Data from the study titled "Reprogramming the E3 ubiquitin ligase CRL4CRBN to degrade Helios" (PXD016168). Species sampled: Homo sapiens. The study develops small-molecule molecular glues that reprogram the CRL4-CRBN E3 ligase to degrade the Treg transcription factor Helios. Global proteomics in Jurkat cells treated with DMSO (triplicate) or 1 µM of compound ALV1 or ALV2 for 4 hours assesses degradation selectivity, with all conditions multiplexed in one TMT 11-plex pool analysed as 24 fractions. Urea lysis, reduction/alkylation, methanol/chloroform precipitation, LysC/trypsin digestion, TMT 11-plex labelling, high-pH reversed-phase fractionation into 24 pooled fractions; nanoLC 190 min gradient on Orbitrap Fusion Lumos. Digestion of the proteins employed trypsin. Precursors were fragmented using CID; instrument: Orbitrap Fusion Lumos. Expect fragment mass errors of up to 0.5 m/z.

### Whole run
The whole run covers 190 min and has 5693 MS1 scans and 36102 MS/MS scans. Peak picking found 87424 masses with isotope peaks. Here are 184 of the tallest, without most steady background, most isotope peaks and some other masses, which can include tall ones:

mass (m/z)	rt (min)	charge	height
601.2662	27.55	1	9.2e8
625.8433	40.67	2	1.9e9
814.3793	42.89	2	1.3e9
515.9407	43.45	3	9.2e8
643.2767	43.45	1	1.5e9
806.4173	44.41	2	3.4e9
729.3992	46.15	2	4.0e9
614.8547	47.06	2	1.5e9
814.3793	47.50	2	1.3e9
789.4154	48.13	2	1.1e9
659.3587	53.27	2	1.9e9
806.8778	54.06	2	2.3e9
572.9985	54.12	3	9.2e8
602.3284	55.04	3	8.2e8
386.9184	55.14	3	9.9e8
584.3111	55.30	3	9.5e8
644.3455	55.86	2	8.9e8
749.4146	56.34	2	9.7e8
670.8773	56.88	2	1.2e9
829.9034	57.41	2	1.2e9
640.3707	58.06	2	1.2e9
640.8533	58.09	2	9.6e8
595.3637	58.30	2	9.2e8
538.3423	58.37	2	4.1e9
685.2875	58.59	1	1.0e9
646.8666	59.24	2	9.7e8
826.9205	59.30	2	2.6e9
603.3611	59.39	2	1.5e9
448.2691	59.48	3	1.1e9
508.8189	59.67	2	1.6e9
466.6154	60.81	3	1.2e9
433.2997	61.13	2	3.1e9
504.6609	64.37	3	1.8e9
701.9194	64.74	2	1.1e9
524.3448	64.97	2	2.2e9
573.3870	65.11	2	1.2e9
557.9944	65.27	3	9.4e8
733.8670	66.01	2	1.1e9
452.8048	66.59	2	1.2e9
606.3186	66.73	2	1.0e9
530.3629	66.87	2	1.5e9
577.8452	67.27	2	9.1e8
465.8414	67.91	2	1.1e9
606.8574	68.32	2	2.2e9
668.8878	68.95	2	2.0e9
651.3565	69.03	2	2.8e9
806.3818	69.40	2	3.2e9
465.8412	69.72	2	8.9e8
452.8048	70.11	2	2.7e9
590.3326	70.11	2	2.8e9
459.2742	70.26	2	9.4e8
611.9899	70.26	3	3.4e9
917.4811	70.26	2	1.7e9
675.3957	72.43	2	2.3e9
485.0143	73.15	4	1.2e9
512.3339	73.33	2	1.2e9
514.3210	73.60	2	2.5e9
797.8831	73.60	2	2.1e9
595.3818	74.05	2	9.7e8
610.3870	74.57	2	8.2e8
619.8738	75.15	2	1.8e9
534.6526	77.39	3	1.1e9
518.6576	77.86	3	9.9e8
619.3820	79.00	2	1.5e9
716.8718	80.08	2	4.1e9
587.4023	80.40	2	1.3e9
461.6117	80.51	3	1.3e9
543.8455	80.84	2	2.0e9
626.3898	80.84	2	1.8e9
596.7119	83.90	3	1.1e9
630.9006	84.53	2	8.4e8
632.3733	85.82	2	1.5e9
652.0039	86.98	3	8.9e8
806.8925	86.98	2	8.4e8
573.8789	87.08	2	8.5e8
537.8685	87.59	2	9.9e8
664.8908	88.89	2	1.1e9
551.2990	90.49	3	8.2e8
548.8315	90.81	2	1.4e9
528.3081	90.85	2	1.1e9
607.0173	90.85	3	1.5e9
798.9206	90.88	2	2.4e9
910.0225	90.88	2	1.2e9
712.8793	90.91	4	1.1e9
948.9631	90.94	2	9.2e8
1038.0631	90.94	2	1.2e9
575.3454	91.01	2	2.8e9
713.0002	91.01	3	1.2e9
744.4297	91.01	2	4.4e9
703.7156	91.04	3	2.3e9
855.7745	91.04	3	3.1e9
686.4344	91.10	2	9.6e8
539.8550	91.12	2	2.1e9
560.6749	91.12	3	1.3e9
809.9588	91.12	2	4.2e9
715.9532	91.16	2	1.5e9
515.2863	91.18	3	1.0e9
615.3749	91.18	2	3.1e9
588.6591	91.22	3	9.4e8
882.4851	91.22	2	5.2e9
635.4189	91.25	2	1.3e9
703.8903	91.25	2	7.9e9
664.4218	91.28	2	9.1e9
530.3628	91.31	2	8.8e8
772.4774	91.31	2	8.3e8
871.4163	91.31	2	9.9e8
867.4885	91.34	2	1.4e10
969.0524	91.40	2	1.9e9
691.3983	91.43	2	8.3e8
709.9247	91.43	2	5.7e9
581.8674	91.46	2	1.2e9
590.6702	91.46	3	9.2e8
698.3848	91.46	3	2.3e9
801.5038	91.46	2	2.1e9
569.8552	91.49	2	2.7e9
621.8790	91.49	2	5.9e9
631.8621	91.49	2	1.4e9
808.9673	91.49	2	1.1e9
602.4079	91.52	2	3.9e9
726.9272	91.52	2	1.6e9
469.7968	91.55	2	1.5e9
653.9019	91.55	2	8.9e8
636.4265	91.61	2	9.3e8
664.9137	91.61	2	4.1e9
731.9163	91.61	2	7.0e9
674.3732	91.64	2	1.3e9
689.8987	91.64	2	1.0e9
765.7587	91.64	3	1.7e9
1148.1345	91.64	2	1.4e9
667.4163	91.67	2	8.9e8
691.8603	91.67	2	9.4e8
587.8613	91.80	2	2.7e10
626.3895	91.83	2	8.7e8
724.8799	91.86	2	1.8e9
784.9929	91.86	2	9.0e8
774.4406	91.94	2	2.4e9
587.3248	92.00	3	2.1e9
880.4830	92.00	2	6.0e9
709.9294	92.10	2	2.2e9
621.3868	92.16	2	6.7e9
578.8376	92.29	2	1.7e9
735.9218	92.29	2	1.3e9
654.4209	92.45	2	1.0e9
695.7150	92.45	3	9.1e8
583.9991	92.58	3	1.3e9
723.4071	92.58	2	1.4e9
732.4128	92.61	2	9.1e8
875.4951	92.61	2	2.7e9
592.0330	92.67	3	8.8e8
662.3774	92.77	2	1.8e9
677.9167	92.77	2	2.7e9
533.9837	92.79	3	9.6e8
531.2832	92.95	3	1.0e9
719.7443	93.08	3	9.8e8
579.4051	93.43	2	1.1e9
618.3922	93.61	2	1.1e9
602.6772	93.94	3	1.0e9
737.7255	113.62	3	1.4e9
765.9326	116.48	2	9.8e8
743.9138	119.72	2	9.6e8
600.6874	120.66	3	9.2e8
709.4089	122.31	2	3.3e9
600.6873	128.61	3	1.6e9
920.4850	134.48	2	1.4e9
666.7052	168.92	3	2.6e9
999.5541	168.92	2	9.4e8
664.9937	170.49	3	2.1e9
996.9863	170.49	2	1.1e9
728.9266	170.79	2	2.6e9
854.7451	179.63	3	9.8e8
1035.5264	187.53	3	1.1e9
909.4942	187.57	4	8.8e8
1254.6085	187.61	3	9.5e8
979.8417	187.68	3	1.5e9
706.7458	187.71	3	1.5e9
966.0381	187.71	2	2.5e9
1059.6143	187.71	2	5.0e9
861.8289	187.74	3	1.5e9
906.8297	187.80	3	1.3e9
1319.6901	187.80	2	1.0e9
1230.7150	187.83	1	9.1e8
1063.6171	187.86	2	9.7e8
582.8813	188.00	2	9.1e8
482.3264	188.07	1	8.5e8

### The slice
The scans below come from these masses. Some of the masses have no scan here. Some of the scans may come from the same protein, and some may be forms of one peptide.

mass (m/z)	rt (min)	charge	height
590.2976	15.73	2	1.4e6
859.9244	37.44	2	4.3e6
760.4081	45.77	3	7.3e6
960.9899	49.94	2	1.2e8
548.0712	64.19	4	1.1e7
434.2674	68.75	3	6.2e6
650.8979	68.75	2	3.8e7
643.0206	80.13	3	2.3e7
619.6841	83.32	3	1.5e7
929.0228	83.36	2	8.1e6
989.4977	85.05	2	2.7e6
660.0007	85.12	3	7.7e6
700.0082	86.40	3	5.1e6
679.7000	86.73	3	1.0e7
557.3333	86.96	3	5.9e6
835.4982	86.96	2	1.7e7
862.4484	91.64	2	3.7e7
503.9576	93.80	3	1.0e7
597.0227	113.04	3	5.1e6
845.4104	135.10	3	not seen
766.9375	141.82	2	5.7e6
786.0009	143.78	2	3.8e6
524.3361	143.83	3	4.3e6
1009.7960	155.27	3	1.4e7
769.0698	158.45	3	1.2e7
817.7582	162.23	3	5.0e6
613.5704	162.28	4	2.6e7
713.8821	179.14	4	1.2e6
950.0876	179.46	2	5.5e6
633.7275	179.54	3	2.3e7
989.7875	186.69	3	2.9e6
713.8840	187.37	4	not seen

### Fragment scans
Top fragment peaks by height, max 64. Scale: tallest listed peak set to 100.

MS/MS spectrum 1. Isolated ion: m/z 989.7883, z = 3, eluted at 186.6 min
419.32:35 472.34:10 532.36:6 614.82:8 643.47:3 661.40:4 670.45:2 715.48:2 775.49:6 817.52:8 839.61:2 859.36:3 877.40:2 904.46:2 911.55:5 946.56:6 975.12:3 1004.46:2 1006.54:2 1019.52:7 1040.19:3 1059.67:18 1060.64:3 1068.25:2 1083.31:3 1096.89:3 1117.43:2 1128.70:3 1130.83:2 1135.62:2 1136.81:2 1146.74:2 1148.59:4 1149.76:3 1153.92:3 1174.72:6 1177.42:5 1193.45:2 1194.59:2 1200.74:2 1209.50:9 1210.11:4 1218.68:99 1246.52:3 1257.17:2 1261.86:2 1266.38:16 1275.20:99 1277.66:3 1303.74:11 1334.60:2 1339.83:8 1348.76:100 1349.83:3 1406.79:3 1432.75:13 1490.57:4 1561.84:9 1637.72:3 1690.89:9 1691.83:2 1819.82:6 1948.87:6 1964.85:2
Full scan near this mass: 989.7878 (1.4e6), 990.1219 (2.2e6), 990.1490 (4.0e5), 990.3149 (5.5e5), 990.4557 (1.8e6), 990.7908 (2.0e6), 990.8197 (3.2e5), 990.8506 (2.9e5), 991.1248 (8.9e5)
Explained peaks: 419.32 (y3) | 532.36 (y4) | 661.40 (y5) | 775.49 (y6) | 904.46 (y7) | 1019.52 (y8) | 1148.59 (y9) | 1277.66 (y10) | 1406.79 (y11) | 472.34 (b2) | 670.45 (b4) | 817.52 (b5) | 946.56 (b6) | 1059.67 (b7) | 1174.72 (b8) | 1303.74 (b9) | 1432.75 (b10) | 1561.84 (b11) | 1690.89 (b12) | 1819.82 (b13) | 1948.87 (b14) | 975.12 (b14(2+)) | 1218.68 (b18(2+)) | 1275.20 (b19(2+)) | 1348.76 (b20(2+)) | 643.47 (y5-H2O) | 1209.50 (b18-H2O(2+)) | 1266.38 (b19-H2O(2+)) | 1339.83 (b20-H2O(2+)) | 1060.64 (b7 isotope) | 1691.83 (b12 isotope)
Shortlist:
- [TMT6plex]-LEPTFEIDEEEEEEDENELFPR, 99%

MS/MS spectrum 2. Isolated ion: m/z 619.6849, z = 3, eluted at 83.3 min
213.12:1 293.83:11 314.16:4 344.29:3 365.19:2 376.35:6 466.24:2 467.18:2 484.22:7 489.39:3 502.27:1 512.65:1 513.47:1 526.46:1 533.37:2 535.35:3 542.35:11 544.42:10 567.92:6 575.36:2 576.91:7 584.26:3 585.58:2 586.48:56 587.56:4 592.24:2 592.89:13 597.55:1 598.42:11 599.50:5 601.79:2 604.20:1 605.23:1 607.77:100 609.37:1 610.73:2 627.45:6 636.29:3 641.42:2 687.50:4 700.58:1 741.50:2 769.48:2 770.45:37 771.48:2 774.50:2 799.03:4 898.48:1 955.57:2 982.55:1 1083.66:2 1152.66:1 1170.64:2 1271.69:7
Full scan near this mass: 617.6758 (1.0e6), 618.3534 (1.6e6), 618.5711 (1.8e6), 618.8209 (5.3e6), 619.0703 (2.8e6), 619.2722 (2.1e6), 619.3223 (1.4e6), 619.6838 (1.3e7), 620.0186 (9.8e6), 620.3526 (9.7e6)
Explained peaks: 376.35 (y1) | 489.39 (y2) | 586.48 (y3) | 293.83 (y3(2+)) | 687.50 (y4) | 544.42 (y8(2+)) | 344.29 (b1) | 641.42 (b4) | 770.45 (b5) | 982.55 (b7) | 542.35 (b8(2+)) | 1170.64 (b9) | 1271.69 (b10) | 636.29 (b10(2+)) | 535.35 (y8-H2O(2+)) | 576.91 (b9-H2O(2+)) | 627.45 (b10-H2O(2+)) | 587.56 (y3 isotope) | 771.48 (b5 isotope)
Shortlist:
- [TMT6plex]-NSPLEPDTSTPLK[TMT6plex], 99%

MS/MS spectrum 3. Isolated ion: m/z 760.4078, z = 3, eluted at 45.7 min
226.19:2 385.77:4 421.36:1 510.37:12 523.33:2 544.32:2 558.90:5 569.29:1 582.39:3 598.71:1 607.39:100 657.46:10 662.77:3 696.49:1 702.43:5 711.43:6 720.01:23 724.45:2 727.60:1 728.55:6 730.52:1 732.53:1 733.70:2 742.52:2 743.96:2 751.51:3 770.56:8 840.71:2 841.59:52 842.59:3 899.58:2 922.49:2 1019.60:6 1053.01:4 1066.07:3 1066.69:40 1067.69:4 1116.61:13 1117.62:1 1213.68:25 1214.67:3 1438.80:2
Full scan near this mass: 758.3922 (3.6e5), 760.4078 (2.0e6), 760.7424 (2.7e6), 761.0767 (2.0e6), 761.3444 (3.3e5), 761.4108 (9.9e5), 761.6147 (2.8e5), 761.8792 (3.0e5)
Explained peaks: 922.49 (y7) | 1019.60 (y8) | 510.37 (y8(2+)) | 1116.61 (y9) | 558.90 (y9(2+)) | 1213.68 (y10) | 607.39 (y10(2+)) | 1438.80 (y12) | 720.01 (y12(2+)) | 544.32 (b4) | 657.46 (b5) | 770.56 (b6) | 385.77 (b6(2+)) | 841.59 (b7) | 1066.69 (b9) | 582.39 (b10(2+)) | 1053.01 (b18(2+)) | 742.52 (a6) | 842.59 (b7 isotope) | 1067.69 (b9 isotope) | 1117.62 (y9 isotope) | 1214.67 (y10 isotope)
Shortlist:
- [TMT6plex]-GAEGILAPQPPPPQQHQER, 99%

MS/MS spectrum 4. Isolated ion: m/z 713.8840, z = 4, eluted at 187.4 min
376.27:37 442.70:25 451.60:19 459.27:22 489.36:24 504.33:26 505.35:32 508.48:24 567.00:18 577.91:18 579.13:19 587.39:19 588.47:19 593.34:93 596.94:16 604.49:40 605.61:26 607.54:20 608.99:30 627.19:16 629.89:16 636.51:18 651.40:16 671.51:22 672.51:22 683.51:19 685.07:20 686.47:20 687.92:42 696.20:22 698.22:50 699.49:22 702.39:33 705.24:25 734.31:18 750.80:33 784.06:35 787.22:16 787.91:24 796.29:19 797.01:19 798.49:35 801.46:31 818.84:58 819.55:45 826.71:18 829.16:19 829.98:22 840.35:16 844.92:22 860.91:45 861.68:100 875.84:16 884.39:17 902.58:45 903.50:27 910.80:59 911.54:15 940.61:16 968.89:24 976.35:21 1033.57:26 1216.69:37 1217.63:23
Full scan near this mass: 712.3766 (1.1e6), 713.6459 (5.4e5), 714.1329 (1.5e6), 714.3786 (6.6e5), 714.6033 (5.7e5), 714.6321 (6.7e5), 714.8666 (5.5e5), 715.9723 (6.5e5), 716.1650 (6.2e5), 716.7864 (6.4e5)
Explained peaks: 459.27 (y3) | 671.51 (y5) | 1216.69 (y10) | 608.99 (y10(2+)) | 860.91 (y12(2+)) | 910.80 (y13(2+)) | 976.35 (y14(2+)) | 651.40 (y14(3+)) | 685.07 (y15(3+)) | 587.39 (b3) | 686.47 (b4) | 801.46 (b5) | 902.58 (b6) | 1033.57 (b7) | 818.84 (b10(2+)) | 968.89 (b13(2+)) | 903.50 (b6 isotope) | 1217.63 (y10 isotope)
Shortlist:
- [TMT6plex]-EDIVDTMVFK[TMT6plex]PSDVM[Oxidation]LVHFR, 99%

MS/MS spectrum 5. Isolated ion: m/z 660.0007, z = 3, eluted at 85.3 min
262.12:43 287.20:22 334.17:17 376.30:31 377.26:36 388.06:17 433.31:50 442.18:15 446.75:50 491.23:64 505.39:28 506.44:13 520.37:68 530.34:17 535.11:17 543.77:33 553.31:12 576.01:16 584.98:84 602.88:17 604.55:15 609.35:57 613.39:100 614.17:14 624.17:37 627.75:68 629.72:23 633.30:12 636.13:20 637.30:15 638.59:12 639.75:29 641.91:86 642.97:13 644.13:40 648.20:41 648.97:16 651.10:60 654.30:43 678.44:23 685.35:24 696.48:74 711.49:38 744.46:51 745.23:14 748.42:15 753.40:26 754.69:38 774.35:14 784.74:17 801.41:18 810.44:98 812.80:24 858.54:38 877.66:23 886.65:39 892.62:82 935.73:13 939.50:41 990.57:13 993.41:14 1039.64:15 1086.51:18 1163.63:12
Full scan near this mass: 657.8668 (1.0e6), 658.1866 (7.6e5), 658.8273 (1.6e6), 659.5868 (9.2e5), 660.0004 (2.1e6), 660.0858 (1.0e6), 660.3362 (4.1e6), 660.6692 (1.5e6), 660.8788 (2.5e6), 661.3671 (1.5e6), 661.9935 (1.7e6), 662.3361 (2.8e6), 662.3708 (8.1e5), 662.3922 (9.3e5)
Explained peaks: 262.12 (y2) | 377.26 (y3) | 491.23 (y4) | 654.30 (y5) | 753.40 (y6) | 810.44 (y7) | 939.50 (y8) | 1086.51 (y9) | 543.77 (y9(2+)) | 641.91 (y11(2+)) | 685.35 (y12(2+)) | 287.20 (b1) | 609.35 (b4) | 696.48 (b5) | 892.62 (b7) | 1039.64 (b8) | 520.37 (b8(2+)) | 584.98 (b9(2+)) | 613.39 (b10(2+)) | 744.46 (b12(2+)) | 801.41 (b13(2+)) | 678.44 (b5-H2O) | 576.01 (b9-H2O(2+)) | 604.55 (b10-H2O(2+))
Shortlist:
- [TMT6plex]-GPPQSPVFEGVYNN[Deamidated]SR, 95%

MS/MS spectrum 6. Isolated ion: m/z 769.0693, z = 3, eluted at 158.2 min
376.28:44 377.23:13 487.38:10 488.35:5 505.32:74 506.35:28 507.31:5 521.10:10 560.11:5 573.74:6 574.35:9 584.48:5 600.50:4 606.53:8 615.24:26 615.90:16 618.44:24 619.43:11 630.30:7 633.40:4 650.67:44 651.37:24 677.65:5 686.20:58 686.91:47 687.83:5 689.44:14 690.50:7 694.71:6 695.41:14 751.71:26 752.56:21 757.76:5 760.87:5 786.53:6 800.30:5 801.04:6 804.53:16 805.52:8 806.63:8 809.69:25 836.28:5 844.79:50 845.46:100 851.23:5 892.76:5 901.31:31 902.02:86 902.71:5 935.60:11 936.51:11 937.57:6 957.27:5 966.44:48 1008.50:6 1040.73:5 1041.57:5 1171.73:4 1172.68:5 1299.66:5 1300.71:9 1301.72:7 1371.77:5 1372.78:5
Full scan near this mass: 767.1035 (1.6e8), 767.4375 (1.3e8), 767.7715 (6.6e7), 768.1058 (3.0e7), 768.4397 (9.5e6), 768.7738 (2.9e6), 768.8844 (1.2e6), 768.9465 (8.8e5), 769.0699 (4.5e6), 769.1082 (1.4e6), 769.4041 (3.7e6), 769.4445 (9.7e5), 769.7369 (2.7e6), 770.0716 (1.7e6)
Explained peaks: 376.28 (y1) | 505.32 (y2) | 618.44 (y3) | 689.44 (y4) | 804.53 (y5) | 935.60 (y6) | 633.40 (y10(2+)) | 584.48 (b4) | 1171.73 (b9) | 615.24 (b10(2+)) | 1299.66 (b11) | 650.67 (b11(2+)) | 686.20 (b12(2+)) | 751.71 (b13(2+)) | 844.79 (b15(2+)) | 901.31 (b16(2+)) | 487.38 (y2-H2O) | 600.50 (y3-H2O) | 786.53 (y5-H2O) | 695.41 (b5-NH3) | 377.23 (y1 isotope) | 506.35 (y2 isotope) | 619.43 (y3 isotope) | 690.50 (y4 isotope) | 805.52 (y5 isotope)
Shortlist:
- [TMT6plex]-GPSIQQAEMGAAMDALEK[TMT6plex], 99%

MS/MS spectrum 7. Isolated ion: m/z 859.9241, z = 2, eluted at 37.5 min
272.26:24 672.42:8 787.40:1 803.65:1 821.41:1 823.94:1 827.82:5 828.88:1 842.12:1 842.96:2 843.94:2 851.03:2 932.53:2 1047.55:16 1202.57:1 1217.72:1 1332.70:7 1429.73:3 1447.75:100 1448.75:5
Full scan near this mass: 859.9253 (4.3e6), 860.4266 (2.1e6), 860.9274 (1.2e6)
Explained peaks: 272.26 (y2) | 672.42 (y6) | 787.40 (y7) | 1202.57 (y11) | 932.53 (b7) | 1047.55 (b8) | 1217.72 (b10) | 1332.70 (b11) | 1447.75 (b12) | 1429.73 (b12-H2O) | 851.03 (precursor-H2O(2+)) | 1448.75 (b12 isotope)
Shortlist:
- [TMT6plex]-SLSGTQEDGLDDPR, 99%

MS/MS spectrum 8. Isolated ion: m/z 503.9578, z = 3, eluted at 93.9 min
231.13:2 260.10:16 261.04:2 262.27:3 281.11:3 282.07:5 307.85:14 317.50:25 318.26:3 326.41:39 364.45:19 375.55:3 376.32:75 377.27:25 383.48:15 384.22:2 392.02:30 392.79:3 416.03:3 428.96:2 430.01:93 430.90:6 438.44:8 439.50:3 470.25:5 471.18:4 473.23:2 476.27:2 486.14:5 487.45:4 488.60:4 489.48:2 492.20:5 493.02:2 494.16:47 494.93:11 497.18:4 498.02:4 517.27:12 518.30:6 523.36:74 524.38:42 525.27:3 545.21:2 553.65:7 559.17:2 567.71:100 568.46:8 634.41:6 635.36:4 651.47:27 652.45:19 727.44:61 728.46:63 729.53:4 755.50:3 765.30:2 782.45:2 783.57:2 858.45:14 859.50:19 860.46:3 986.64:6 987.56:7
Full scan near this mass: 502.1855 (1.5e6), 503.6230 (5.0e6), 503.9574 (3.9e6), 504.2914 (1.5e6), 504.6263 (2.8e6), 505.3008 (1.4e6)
Explained peaks: 376.32 (y1) | 523.36 (y2) | 262.27 (y2(2+)) | 651.47 (y3) | 326.41 (y3(2+)) | 782.45 (y4) | 392.02 (y4(2+)) | 728.46 (b5) | 859.50 (b6) | 430.01 (b6(2+)) | 987.56 (b7) | 494.16 (b7(2+)) | 567.71 (b8(2+)) | 634.41 (y3-NH3) | 383.48 (y4-NH3(2+)) | 377.27 (y1 isotope) | 729.53 (b5 isotope) | 860.46 (b6 isotope)
Shortlist:
- [TMT6plex]-SQAVLMQM[Oxidation]K[TMT6plex], 80%
- [TMT6plex]-TDAPLMQFK[TMT6plex] isolated at M+1, 10%
The evidence is split between these peptides.

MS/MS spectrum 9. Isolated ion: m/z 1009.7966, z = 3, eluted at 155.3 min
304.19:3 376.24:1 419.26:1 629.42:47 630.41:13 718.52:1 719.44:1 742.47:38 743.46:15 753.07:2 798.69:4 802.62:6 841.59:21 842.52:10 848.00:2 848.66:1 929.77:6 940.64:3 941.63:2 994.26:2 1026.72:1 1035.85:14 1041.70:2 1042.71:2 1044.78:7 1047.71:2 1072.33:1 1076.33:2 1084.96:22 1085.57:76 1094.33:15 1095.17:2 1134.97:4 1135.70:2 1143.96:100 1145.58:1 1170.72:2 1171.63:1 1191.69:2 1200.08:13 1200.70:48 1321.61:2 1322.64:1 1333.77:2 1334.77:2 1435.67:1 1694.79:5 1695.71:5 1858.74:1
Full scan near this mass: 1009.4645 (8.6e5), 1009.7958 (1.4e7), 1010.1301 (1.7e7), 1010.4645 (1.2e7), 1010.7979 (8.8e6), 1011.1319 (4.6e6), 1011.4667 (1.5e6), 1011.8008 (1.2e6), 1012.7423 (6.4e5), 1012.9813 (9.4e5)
Explained peaks: 304.19 (y2) | 419.26 (y3) | 629.42 (y5) | 742.47 (y6) | 841.59 (y7) | 940.64 (y8) | 1041.70 (y9) | 1170.72 (y10) | 1333.77 (y11) | 719.44 (b4) | 1321.61 (b9) | 1435.67 (b10) | 798.69 (b11(2+)) | 1694.79 (b12) | 848.00 (b12(2+)) | 929.77 (b13(2+)) | 1044.78 (b15(2+)) | 1094.33 (b16(2+)) | 1143.96 (b17(2+)) | 1200.08 (b18(2+)) | 1084.96 (b16-H2O(2+)) | 1035.85 (b15-H2O(2+) or b15-NH3(2+)) | 630.41 (y5 isotope) | 743.46 (y6 isotope) | 842.52 (y7 isotope) | 941.63 (y8 isotope) | 1042.71 (y9 isotope) | 1171.63 (y10 isotope) | 1322.64 (b9 isotope) | 1695.71 (b12 isotope)
Shortlist:
- [TMT6plex]-DPNYDDDQENC[Carbamidomethyl]VYETVVLPLDER, 99%

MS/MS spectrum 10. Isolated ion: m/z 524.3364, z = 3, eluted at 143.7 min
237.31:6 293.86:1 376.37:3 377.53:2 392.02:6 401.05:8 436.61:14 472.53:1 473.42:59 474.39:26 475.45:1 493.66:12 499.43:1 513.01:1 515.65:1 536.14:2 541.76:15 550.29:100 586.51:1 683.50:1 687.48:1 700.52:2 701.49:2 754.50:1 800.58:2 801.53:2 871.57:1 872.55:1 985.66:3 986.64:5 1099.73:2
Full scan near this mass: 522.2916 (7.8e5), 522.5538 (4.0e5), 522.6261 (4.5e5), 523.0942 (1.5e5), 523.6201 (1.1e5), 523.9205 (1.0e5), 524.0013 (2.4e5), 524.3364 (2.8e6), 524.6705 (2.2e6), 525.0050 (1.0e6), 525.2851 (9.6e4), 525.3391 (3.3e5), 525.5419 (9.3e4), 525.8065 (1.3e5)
Explained peaks: 376.37 (y1) | 473.42 (y2) | 237.31 (y2(2+)) | 586.51 (y3) | 700.52 (y4) | 499.43 (b3) | 687.48 (b5) | 800.58 (b6) | 401.05 (b6(2+)) | 871.57 (b7) | 436.61 (b7(2+)) | 985.66 (b8) | 493.66 (b8(2+)) | 550.29 (b9(2+)) | 392.02 (b6-H2O(2+)) | 474.39 (y2 isotope)
Shortlist:
- [TMT6plex]-VGLTSIANLPK[TMT6plex], 99%

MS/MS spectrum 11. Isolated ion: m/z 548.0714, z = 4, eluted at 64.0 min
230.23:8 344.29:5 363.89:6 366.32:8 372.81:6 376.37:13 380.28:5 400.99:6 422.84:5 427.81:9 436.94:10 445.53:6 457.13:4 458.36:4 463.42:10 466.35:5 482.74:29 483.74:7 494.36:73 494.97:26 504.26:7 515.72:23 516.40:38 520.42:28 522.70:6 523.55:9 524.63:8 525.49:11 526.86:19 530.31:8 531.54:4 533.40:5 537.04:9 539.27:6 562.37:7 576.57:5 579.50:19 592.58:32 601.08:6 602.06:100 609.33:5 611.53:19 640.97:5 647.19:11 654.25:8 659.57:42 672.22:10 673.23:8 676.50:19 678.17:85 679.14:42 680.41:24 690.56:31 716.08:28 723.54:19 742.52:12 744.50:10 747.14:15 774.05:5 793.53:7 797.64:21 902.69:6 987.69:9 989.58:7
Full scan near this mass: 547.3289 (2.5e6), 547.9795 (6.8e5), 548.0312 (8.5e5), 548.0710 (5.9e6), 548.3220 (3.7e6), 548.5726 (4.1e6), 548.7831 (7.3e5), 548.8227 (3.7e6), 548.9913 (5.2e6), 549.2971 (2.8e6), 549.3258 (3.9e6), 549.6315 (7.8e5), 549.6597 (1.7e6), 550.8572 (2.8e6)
Explained peaks: 376.37 (y1) | 463.42 (y2) | 520.42 (y3) | 680.41 (y4) | 793.53 (y5) | 989.58 (y7) | 602.06 (y9(2+)) | 659.57 (y10(2+)) | 716.08 (y11(2+)) | 797.64 (y12(2+)) | 902.69 (y14(2+)) | 380.28 (b4(2+)) | 436.94 (b5(2+)) | 987.69 (b6) | 494.36 (b6(2+)) | 601.08 (b8(2+)) | 579.50 (b3-NH3) | 742.52 (b4-NH3)
Shortlist:
- [TMT6plex]-RPIYIDGRPVLC[Carbamidomethyl]GSK[TMT6plex], 99%

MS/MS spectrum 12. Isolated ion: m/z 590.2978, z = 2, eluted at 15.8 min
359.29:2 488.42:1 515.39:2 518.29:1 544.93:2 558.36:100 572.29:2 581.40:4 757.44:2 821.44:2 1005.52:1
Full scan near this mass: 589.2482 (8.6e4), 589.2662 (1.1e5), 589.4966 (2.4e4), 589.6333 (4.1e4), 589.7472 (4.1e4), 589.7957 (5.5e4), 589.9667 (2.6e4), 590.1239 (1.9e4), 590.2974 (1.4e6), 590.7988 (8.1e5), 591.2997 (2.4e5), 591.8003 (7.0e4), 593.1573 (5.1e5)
Explained peaks: 1005.52 (b7) | 581.40 (precursor-H2O(2+))
Shortlist:
- [TMT6plex]-EEM[Oxidation]GELAR, 90%

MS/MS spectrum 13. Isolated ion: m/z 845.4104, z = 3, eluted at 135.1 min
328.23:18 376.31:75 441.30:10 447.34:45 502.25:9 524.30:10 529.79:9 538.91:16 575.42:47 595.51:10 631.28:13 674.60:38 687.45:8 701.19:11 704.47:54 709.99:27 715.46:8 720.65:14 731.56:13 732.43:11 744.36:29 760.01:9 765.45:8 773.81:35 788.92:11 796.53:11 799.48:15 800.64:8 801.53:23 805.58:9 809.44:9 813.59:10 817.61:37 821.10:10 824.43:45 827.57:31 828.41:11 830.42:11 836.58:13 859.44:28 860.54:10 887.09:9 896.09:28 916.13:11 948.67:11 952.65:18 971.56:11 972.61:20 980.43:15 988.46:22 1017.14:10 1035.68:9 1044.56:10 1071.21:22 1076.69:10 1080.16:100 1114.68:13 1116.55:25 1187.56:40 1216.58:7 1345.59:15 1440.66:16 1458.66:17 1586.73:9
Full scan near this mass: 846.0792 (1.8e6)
Explained peaks: 376.31 (y1) | 447.34 (y2) | 575.42 (y3) | 704.47 (y4) | 817.61 (y5) | 948.67 (y6) | 1076.69 (y7) | 538.91 (y7(2+)) | 595.51 (y8(2+)) | 674.60 (y10(2+)) | 709.99 (y11(2+)) | 773.81 (y12(2+)) | 896.09 (y14(2+)) | 952.65 (y15(2+)) | 1017.14 (y16(2+)) | 502.25 (b4) | 631.28 (b5) | 744.36 (b6) | 988.46 (b8) | 1116.55 (b9) | 1187.56 (b10) | 1345.59 (b12) | 1458.66 (b13) | 1586.73 (b14) | 916.13 (b16(2+)) | 980.43 (b17(2+)) | 1044.56 (b18(2+)) | 1080.16 (b19(2+)) | 687.45 (y4-NH3) | 799.48 (y5-H2O) | 887.09 (y14-H2O(2+)) | 1440.66 (b13-H2O) | 971.56 (b17-H2O(2+)) | 1035.68 (b18-H2O(2+)) | 1071.21 (b19-H2O(2+)) | 1216.58 (a11) | 859.44 (b7 or b15(2+)) | 800.64 (y5-H2O isotope)
Shortlist:
- DQEEELDEQAGTIQMLEQAK[TMT6plex], 99%

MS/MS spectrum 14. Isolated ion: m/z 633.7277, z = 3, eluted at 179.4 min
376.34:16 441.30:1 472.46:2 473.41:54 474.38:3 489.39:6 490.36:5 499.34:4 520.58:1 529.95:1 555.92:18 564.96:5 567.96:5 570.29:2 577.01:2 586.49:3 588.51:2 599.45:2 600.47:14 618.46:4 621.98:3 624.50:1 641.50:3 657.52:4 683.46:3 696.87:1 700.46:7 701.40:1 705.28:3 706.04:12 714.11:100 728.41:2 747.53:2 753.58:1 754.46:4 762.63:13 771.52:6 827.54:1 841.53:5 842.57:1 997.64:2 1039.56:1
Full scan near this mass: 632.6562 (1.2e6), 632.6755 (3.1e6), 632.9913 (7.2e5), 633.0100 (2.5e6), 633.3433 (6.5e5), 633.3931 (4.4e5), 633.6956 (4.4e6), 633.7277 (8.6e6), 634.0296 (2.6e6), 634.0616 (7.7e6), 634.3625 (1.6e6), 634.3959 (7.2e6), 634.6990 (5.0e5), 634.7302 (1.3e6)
Relative to scan 10, this peptide measures about 328.17 Da heavier. Recurring here: scan 10's y1, y2, y3 and y4. Moved by the same mass, divided by the ion's charge: scan 10's b6(2+) to 564.96 (b9(2+) here), b7(2+) to 600.47 (b10(2+) here), b9(2+) to 714.11 (b12(2+) here).
Explained peaks: 376.34 (y1) | 473.41 (y2) | 586.49 (y3) | 700.46 (y4) | 771.52 (y5) | 621.98 (y10(2+)) | 657.52 (b4) | 564.96 (b9(2+)) | 600.47 (b10(2+)) | 714.11 (b12(2+)) | 762.63 (b13(2+)) | 683.46 (y4-NH3) | 499.34 (b8-H2O(2+)) | 555.92 (b9-H2O(2+)) | 474.38 (y2 isotope) | 701.40 (y4 isotope)
Shortlist:
- [TMT6plex]-TINVGLTSIANLPK[TMT6plex], 99%

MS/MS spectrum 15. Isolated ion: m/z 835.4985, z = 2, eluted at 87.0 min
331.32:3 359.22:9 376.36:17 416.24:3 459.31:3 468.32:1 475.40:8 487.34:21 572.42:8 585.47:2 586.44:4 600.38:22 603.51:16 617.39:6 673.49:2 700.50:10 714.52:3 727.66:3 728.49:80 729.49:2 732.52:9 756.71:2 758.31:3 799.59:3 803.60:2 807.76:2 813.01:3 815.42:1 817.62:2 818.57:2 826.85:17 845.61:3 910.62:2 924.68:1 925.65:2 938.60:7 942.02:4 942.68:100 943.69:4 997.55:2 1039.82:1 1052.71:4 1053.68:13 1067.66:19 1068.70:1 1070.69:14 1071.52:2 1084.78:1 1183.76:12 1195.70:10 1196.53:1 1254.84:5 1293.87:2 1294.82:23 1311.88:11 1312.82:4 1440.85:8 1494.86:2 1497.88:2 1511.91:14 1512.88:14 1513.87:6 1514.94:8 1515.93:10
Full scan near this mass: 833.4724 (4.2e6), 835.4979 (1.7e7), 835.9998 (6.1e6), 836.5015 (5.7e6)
Explained peaks: 376.36 (y1) | 475.40 (y2) | 603.51 (y3) | 732.52 (y4) | 845.61 (y5) | 942.68 (y6) | 1070.69 (y7) | 1183.76 (y8) | 1311.88 (y9) | 359.22 (b1) | 487.34 (b2) | 600.38 (b3) | 728.49 (b4) | 938.60 (b6) | 1067.66 (b7) | 1195.70 (b8) | 1294.82 (b9) | 585.47 (y3-H2O) | 586.44 (y3-NH3) | 714.52 (y4-H2O) | 924.68 (y6-H2O) | 1052.71 (y7-H2O) | 1053.68 (y7-NH3) | 1293.87 (y9-H2O) | 331.32 (a1) | 459.31 (a2) | 572.42 (a3) | 700.50 (a4) | 826.85 (precursor-H2O(2+)) | 729.49 (b4 isotope) | 943.69 (y6 isotope) | 1068.70 (b7 isotope) | 1071.52 (y7 isotope) | 1196.53 (b8 isotope) | 1312.82 (y9 isotope)
Shortlist:
- [TMT6plex]-EQLQPLEQVK[TMT6plex], 99%

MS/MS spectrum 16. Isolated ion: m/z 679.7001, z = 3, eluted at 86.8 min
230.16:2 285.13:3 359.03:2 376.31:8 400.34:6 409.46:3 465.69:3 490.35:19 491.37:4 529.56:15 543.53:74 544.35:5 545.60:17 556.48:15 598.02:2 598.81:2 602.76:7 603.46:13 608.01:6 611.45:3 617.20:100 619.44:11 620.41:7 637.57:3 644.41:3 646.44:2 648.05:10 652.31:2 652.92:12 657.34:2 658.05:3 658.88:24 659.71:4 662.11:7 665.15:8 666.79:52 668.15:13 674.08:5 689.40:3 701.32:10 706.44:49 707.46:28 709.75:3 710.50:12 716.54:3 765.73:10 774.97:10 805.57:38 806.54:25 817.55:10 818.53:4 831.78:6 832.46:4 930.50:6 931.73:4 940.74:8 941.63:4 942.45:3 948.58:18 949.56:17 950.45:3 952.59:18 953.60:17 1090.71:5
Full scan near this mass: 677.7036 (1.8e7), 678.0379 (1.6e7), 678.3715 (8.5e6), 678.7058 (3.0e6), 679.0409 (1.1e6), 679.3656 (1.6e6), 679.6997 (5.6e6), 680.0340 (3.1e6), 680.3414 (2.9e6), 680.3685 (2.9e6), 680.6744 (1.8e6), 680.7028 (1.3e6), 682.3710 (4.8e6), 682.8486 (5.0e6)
Explained peaks: 376.31 (y1) | 490.35 (y2) | 619.44 (y3) | 706.44 (y4) | 805.57 (y5) | 952.59 (y6) | 545.60 (y7(2+)) | 716.54 (b5) | 817.55 (b6) | 948.58 (b7) | 543.53 (b8(2+)) | 617.20 (b9(2+)) | 666.79 (b10(2+)) | 689.40 (y4-NH3) | 491.37 (y2 isotope) | 707.46 (y4 isotope) | 806.54 (y5 isotope) | 818.53 (b6 isotope)
Shortlist:
- [TMT6plex]-TLSNATMHFVSENK[TMT6plex], 99%

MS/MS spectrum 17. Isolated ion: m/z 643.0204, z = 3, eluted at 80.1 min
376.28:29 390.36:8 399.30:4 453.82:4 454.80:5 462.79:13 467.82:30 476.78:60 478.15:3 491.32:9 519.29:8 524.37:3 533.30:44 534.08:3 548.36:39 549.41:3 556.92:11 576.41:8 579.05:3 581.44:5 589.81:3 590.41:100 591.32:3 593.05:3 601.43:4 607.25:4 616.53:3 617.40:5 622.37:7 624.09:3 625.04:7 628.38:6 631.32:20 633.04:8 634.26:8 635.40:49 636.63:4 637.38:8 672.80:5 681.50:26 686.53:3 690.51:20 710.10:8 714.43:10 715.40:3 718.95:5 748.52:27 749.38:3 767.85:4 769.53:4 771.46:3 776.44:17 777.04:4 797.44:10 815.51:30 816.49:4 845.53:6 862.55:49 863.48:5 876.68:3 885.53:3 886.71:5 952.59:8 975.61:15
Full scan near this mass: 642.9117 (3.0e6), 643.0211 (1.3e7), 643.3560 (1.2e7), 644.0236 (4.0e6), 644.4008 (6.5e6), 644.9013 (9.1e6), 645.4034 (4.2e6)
Explained peaks: 376.28 (y1) | 491.32 (y2) | 548.36 (y3) | 635.40 (y4) | 748.52 (y5) | 862.55 (y6) | 975.61 (y7) | 556.92 (y8(2+)) | 769.53 (y12(2+)) | 390.36 (b1) | 601.43 (b3) | 714.43 (b4) | 815.51 (b5) | 952.59 (b6) | 476.78 (b6(2+)) | 533.30 (b7(2+)) | 590.41 (b8(2+)) | 690.51 (b10(2+)) | 718.95 (b11(2+)) | 776.44 (b12(2+)) | 617.40 (y4-H2O) | 797.44 (b5-H2O) | 467.82 (b6-H2O(2+)) | 681.50 (b10-H2O(2+)) | 637.38 (precursor-H2O(3+)) | 549.41 (y3 isotope) | 715.40 (b4 isotope) | 749.38 (y5 isotope) | 816.49 (b5 isotope) | 863.48 (y6 isotope)
Shortlist:
- [TMT6plex]-C[Carbamidomethyl]PNLTHLNLSGN[Deamidated]K[TMT6plex], 99%

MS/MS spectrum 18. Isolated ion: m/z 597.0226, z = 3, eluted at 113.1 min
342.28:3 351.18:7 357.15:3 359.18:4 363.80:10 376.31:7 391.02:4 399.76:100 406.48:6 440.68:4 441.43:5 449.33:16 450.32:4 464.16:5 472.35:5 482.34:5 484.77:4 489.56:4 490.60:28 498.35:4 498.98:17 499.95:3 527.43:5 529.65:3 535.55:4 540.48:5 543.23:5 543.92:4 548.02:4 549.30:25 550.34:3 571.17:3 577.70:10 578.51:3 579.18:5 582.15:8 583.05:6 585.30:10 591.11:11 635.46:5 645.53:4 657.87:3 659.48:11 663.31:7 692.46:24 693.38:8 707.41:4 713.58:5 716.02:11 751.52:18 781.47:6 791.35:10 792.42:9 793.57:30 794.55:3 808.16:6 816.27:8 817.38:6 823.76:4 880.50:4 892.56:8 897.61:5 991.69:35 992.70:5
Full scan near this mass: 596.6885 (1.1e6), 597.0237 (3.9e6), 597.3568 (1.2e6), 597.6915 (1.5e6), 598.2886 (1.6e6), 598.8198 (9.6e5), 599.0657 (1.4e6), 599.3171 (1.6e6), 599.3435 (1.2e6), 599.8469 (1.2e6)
Explained peaks: 359.18 (y3) | 472.35 (y4) | 635.46 (y5) | 692.46 (y6) | 793.57 (y7) | 892.56 (y8) | 991.69 (y9) | 399.76 (b5(2+)) | 897.61 (b6) | 449.33 (b6(2+)) | 498.98 (b7(2+)) | 549.30 (b8(2+)) | 577.70 (b9(2+)) | 659.48 (b10(2+)) | 716.02 (b11(2+)) | 751.52 (b12(2+)) | 591.11 (precursor-H2O(3+)) | 693.38 (y6 isotope) | 794.55 (y7 isotope) | 992.70 (y9 isotope)
Shortlist:
- [TMT6plex]-RLPSDVVTGYLALR, 99%

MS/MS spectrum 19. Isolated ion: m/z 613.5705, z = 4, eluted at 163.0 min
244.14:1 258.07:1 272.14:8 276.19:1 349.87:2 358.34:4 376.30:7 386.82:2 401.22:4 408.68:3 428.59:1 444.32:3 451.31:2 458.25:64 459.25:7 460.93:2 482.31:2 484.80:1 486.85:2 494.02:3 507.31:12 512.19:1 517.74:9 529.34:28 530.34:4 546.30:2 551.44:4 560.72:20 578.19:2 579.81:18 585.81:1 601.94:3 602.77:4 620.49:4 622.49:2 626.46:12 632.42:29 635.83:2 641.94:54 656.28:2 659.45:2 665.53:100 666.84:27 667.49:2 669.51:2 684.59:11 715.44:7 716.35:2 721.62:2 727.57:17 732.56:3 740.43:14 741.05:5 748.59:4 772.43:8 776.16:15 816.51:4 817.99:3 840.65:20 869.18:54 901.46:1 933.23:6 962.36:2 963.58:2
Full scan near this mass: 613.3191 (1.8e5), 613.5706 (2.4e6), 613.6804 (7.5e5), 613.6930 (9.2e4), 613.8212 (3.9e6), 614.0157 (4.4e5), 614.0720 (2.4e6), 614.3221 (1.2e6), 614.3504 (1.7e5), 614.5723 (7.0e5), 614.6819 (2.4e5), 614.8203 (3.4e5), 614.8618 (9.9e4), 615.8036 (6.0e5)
Explained peaks: 272.14 (y2) | 401.22 (y3) | 458.25 (y4) | 529.34 (y5) | 715.44 (y6) | 358.34 (y6(2+)) | 772.43 (y7) | 386.82 (y7(2+)) | 451.31 (y8(2+)) | 740.43 (b10(2+)) | 776.16 (b11(2+)) | 517.74 (b11(3+)) | 840.65 (b12(2+)) | 560.72 (b12(3+)) | 869.18 (b13(2+)) | 579.81 (b13(3+)) | 665.53 (b15(3+)) | 684.59 (b16(3+)) | 727.57 (b17(3+)) | 632.42 (y12-H2O(2+)) | 459.25 (y4 isotope) | 530.34 (y5 isotope) | 716.35 (y6 isotope)
Shortlist:
- [TMT6plex]-LHFVHC[Carbamidomethyl]FLPVAEGWAGEPR, 99%

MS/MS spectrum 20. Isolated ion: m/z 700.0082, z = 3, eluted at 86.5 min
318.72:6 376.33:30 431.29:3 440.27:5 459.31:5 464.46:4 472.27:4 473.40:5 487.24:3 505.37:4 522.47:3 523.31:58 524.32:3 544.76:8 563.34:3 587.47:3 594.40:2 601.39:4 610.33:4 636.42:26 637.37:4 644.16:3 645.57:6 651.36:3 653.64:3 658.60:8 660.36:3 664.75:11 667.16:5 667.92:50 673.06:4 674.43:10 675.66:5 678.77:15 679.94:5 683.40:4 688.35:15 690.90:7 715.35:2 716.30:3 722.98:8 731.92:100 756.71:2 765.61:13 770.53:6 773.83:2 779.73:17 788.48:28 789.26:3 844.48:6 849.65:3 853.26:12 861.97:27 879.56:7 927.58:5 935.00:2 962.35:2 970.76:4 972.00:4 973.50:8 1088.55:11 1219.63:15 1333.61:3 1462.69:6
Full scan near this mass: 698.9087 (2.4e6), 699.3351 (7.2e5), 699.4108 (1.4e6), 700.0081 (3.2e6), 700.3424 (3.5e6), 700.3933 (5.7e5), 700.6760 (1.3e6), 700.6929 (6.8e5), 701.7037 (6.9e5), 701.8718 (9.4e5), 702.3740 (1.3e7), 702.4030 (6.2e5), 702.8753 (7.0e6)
Explained peaks: 376.33 (y1) | 523.31 (y2) | 636.42 (y3) | 318.72 (y3(2+)) | 765.61 (y4) | 879.56 (y5) | 440.27 (y5(2+)) | 563.34 (y7(2+)) | 472.27 (b2) | 601.39 (b3) | 716.30 (b4) | 844.48 (b5) | 973.50 (b6) | 1088.55 (b7) | 544.76 (b7(2+)) | 1219.63 (b8) | 610.33 (b8(2+)) | 1333.61 (b9) | 1462.69 (b10) | 731.92 (b10(2+)) | 788.48 (b11(2+)) | 861.97 (b12(2+)) | 505.37 (y2-H2O) | 722.98 (b10-H2O(2+)) | 779.73 (b11-H2O(2+)) | 688.35 (a4) | 524.32 (y2 isotope) | 637.37 (y3 isotope)
Shortlist:
- [TMT6plex]-LEEDQEDMNELM[Oxidation]K[TMT6plex], 99%

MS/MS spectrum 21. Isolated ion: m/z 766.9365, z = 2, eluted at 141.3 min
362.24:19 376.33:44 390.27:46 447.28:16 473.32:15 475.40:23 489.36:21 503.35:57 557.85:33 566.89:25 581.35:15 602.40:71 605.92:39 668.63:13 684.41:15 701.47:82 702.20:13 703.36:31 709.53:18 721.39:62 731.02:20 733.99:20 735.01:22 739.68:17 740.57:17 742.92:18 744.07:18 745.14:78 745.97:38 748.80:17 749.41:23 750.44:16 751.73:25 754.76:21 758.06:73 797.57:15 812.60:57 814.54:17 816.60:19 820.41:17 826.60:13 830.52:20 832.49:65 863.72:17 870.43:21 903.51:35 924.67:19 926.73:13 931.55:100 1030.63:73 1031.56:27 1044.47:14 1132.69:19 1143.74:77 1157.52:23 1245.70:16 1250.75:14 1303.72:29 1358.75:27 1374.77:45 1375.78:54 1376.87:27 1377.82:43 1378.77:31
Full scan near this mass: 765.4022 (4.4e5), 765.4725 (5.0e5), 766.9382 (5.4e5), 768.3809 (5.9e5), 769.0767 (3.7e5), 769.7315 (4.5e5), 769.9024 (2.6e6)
Explained peaks: 701.47 (y6) | 830.52 (y7) | 931.55 (y8) | 1030.63 (y9) | 1143.74 (y10) | 390.27 (b1) | 503.35 (b2) | 602.40 (b3) | 703.36 (b4) | 832.49 (b5) | 903.51 (b6) | 1132.69 (b8) | 1245.70 (b9) | 1358.75 (b10) | 684.41 (y6-NH3) | 814.54 (b5-H2O) | 362.24 (a1) | 475.40 (a2) | 758.06 (precursor-H2O(2+))
Shortlist:
- [TMT6plex]-C[Carbamidomethyl]LVTEAQTLLR, 99%

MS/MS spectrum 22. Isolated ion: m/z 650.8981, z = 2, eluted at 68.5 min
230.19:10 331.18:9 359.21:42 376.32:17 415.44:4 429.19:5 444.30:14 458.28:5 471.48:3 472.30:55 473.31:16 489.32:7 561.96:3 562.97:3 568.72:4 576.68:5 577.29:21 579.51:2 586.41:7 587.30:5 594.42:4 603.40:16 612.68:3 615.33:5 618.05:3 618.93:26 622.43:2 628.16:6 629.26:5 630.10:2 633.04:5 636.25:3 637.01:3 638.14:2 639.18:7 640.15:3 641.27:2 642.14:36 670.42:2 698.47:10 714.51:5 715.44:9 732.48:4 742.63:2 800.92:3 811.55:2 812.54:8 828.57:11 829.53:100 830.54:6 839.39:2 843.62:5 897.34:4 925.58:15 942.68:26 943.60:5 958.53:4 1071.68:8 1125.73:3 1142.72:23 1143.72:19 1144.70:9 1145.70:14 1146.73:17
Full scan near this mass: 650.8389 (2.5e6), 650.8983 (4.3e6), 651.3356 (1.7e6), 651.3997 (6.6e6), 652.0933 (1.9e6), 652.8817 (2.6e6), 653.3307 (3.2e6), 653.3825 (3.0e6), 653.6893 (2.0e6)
Explained peaks: 376.32 (y1) | 489.32 (y2) | 603.40 (y3) | 732.48 (y4) | 829.53 (y5) | 415.44 (y5(2+)) | 942.68 (y6) | 359.21 (b1) | 472.30 (b2) | 698.47 (b4) | 925.58 (b6) | 471.48 (y2-H2O) | 586.41 (y3-NH3) | 714.51 (y4-H2O) | 715.44 (y4-NH3) | 811.55 (y5-H2O) | 331.18 (a1) | 444.30 (a2) | 670.42 (a4) | 812.54 (b5 or y5-NH3) | 642.14 (precursor-H2O(2+)) | 473.31 (b2 isotope) | 830.54 (y5 isotope) | 943.60 (y6 isotope)
Shortlist:
- [TMT6plex]-ELPENLK[TMT6plex], 90%
- [TMT6plex]-LENEIPK[TMT6plex], 10%
The evidence is split between these peptides.

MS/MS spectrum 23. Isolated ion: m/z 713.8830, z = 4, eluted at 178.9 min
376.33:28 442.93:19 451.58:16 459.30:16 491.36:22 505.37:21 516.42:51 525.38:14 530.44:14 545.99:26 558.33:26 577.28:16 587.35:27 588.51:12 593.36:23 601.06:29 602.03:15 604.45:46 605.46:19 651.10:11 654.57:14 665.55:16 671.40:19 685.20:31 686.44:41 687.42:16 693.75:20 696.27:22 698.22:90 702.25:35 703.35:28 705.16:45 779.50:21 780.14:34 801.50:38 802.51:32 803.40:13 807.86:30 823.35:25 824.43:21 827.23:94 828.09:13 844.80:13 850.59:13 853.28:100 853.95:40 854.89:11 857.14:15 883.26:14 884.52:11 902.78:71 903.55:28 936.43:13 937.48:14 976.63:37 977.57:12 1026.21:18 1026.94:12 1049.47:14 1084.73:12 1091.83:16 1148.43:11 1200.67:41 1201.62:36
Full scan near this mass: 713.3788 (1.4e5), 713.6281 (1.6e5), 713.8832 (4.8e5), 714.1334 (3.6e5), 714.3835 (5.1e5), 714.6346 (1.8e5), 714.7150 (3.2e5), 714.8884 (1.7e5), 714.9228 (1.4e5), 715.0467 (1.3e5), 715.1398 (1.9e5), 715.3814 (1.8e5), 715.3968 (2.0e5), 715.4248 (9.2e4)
Same precursor as scan 4, but 8 min earlier. A modification may sit on another residue here, which would move the fragments between the two sites. Shared peaks include scan 4's b3, b4, b5, y3 and y5.
Explained peaks: 459.30 (y3) | 558.33 (y4) | 671.40 (y5) | 802.51 (y6) | 1200.67 (y10) | 601.06 (y10(2+)) | 779.50 (y11(2+)) | 853.28 (y12(2+)) | 902.78 (y13(2+)) | 1026.94 (y15(2+)) | 587.35 (b3) | 686.44 (b4) | 801.50 (b5) | 1049.47 (b7) | 827.23 (b10(2+)) | 1026.21 (b14(2+)) | 1091.83 (b15(2+)) | 1148.43 (b16(2+)) | 884.52 (b6-H2O or y7-NH3) | 588.51 (b3 isotope) | 687.42 (b4 isotope) | 803.40 (y6 isotope) | 1201.62 (y10 isotope)
Shortlist:
- [TMT6plex]-EDIVDTM[Oxidation]VFK[TMT6plex]PSDVMLVHFR, 99%

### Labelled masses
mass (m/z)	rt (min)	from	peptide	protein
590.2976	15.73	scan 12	[TMT6plex]-EEM[Oxidation]GELAR	MYO18A
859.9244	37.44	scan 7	[TMT6plex]-SLSGTQEDGLDDPR	LRPAP1
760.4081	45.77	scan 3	[TMT6plex]-GAEGILAPQPPPPQQHQER	ATXN2L
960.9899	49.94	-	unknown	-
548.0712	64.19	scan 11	[TMT6plex]-RPIYIDGRPVLC[Carbamidomethyl]GSK[TMT6plex]	MCRS1
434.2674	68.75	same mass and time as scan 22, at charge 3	[TMT6plex]-ELPENLK[TMT6plex]	-
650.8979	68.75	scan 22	[TMT6plex]-ELPENLK[TMT6plex]	-
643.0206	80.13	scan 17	[TMT6plex]-C[Carbamidomethyl]PNLTHLNLSGN[Deamidated]K[TMT6plex]	ANP32A
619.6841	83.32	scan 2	[TMT6plex]-NSPLEPDTSTPLK[TMT6plex]	KAT6A
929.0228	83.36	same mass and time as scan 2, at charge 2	[TMT6plex]-NSPLEPDTSTPLK[TMT6plex]	KAT6A
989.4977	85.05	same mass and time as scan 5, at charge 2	[TMT6plex]-GPPQSPVFEGVYNN[Deamidated]SR	ATXN2L
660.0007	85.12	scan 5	[TMT6plex]-GPPQSPVFEGVYNN[Deamidated]SR	ATXN2L
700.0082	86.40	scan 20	[TMT6plex]-LEEDQEDMNELM[Oxidation]K[TMT6plex]	MYO18A
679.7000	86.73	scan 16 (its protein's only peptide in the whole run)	[TMT6plex]-TLSNATMHFVSENK[TMT6plex]	CYRIA (rests on one peptide)
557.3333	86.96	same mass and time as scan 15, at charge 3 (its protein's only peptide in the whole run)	[TMT6plex]-EQLQPLEQVK[TMT6plex]	MCUB (rests on one peptide)
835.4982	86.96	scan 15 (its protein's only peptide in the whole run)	[TMT6plex]-EQLQPLEQVK[TMT6plex]	MCUB (rests on one peptide)
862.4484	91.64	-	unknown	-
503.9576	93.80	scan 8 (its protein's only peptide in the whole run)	[TMT6plex]-SQAVLMQM[Oxidation]K[TMT6plex] (uncertain)	LRRC15, if the peptide is right (rests on one peptide)
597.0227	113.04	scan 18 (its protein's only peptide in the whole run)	[TMT6plex]-RLPSDVVTGYLALR	INO80C (rests on one peptide)
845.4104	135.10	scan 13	DQEEELDEQAGTIQMLEQAK[TMT6plex]	MYO18A
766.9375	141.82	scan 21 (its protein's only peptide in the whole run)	[TMT6plex]-C[Carbamidomethyl]LVTEAQTLLR	RSAD1 (rests on one peptide)
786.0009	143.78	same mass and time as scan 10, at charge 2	[TMT6plex]-VGLTSIANLPK[TMT6plex]	ANP32A
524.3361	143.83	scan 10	[TMT6plex]-VGLTSIANLPK[TMT6plex]	ANP32A
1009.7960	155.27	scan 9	[TMT6plex]-DPNYDDDQENC[Carbamidomethyl]VYETVVLPLDER	PDCD4
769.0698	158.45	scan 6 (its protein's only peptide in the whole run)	[TMT6plex]-GPSIQQAEMGAAMDALEK[TMT6plex]	DROSHA (rests on one peptide)
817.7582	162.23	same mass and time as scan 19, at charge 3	[TMT6plex]-LHFVHC[Carbamidomethyl]FLPVAEGWAGEPR	MYO18A
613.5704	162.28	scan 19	[TMT6plex]-LHFVHC[Carbamidomethyl]FLPVAEGWAGEPR	MYO18A
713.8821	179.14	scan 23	[TMT6plex]-EDIVDTM[Oxidation]VFK[TMT6plex]PSDVMLVHFR	ATXN2L
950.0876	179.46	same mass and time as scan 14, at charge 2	[TMT6plex]-TINVGLTSIANLPK[TMT6plex]	ANP32A
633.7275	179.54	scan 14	[TMT6plex]-TINVGLTSIANLPK[TMT6plex]	ANP32A
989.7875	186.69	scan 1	[TMT6plex]-LEPTFEIDEEEEEEDENELFPR	KAT6A
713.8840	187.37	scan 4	[TMT6plex]-EDIVDTMVFK[TMT6plex]PSDVM[Oxidation]LVHFR	ATXN2L

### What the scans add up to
- Scans 1 and 2: 2 peptides of Histone acetyltransferase KAT6A (KAT6A, Q92794). These scans cover residues 1061-1082 and 1135-1147 of its 2004 residues.
- Scans 3, 4, 5 and 23: 3 peptides of Ataxin-2-like protein (ATXN2L, Q8WWM7). These scans cover residues 72-90, 107-122 and 177-196 of its 1075 residues.
- Scans 10, 14 and 17: 3 peptides of Acidic leucine-rich nuclear phosphoprotein 32 family member A (ANP32A, P39687). These scans cover residues 49-62 and 87-99 of its 249 residues.
- Scans 12, 13, 19 and 20: 4 peptides of Unconventional myosin-XVIIIa (MYO18A, Q92614). These scans cover residues 1041-1059, 1553-1572, 1748-1760 and 1885-1892 of its 2054 residues.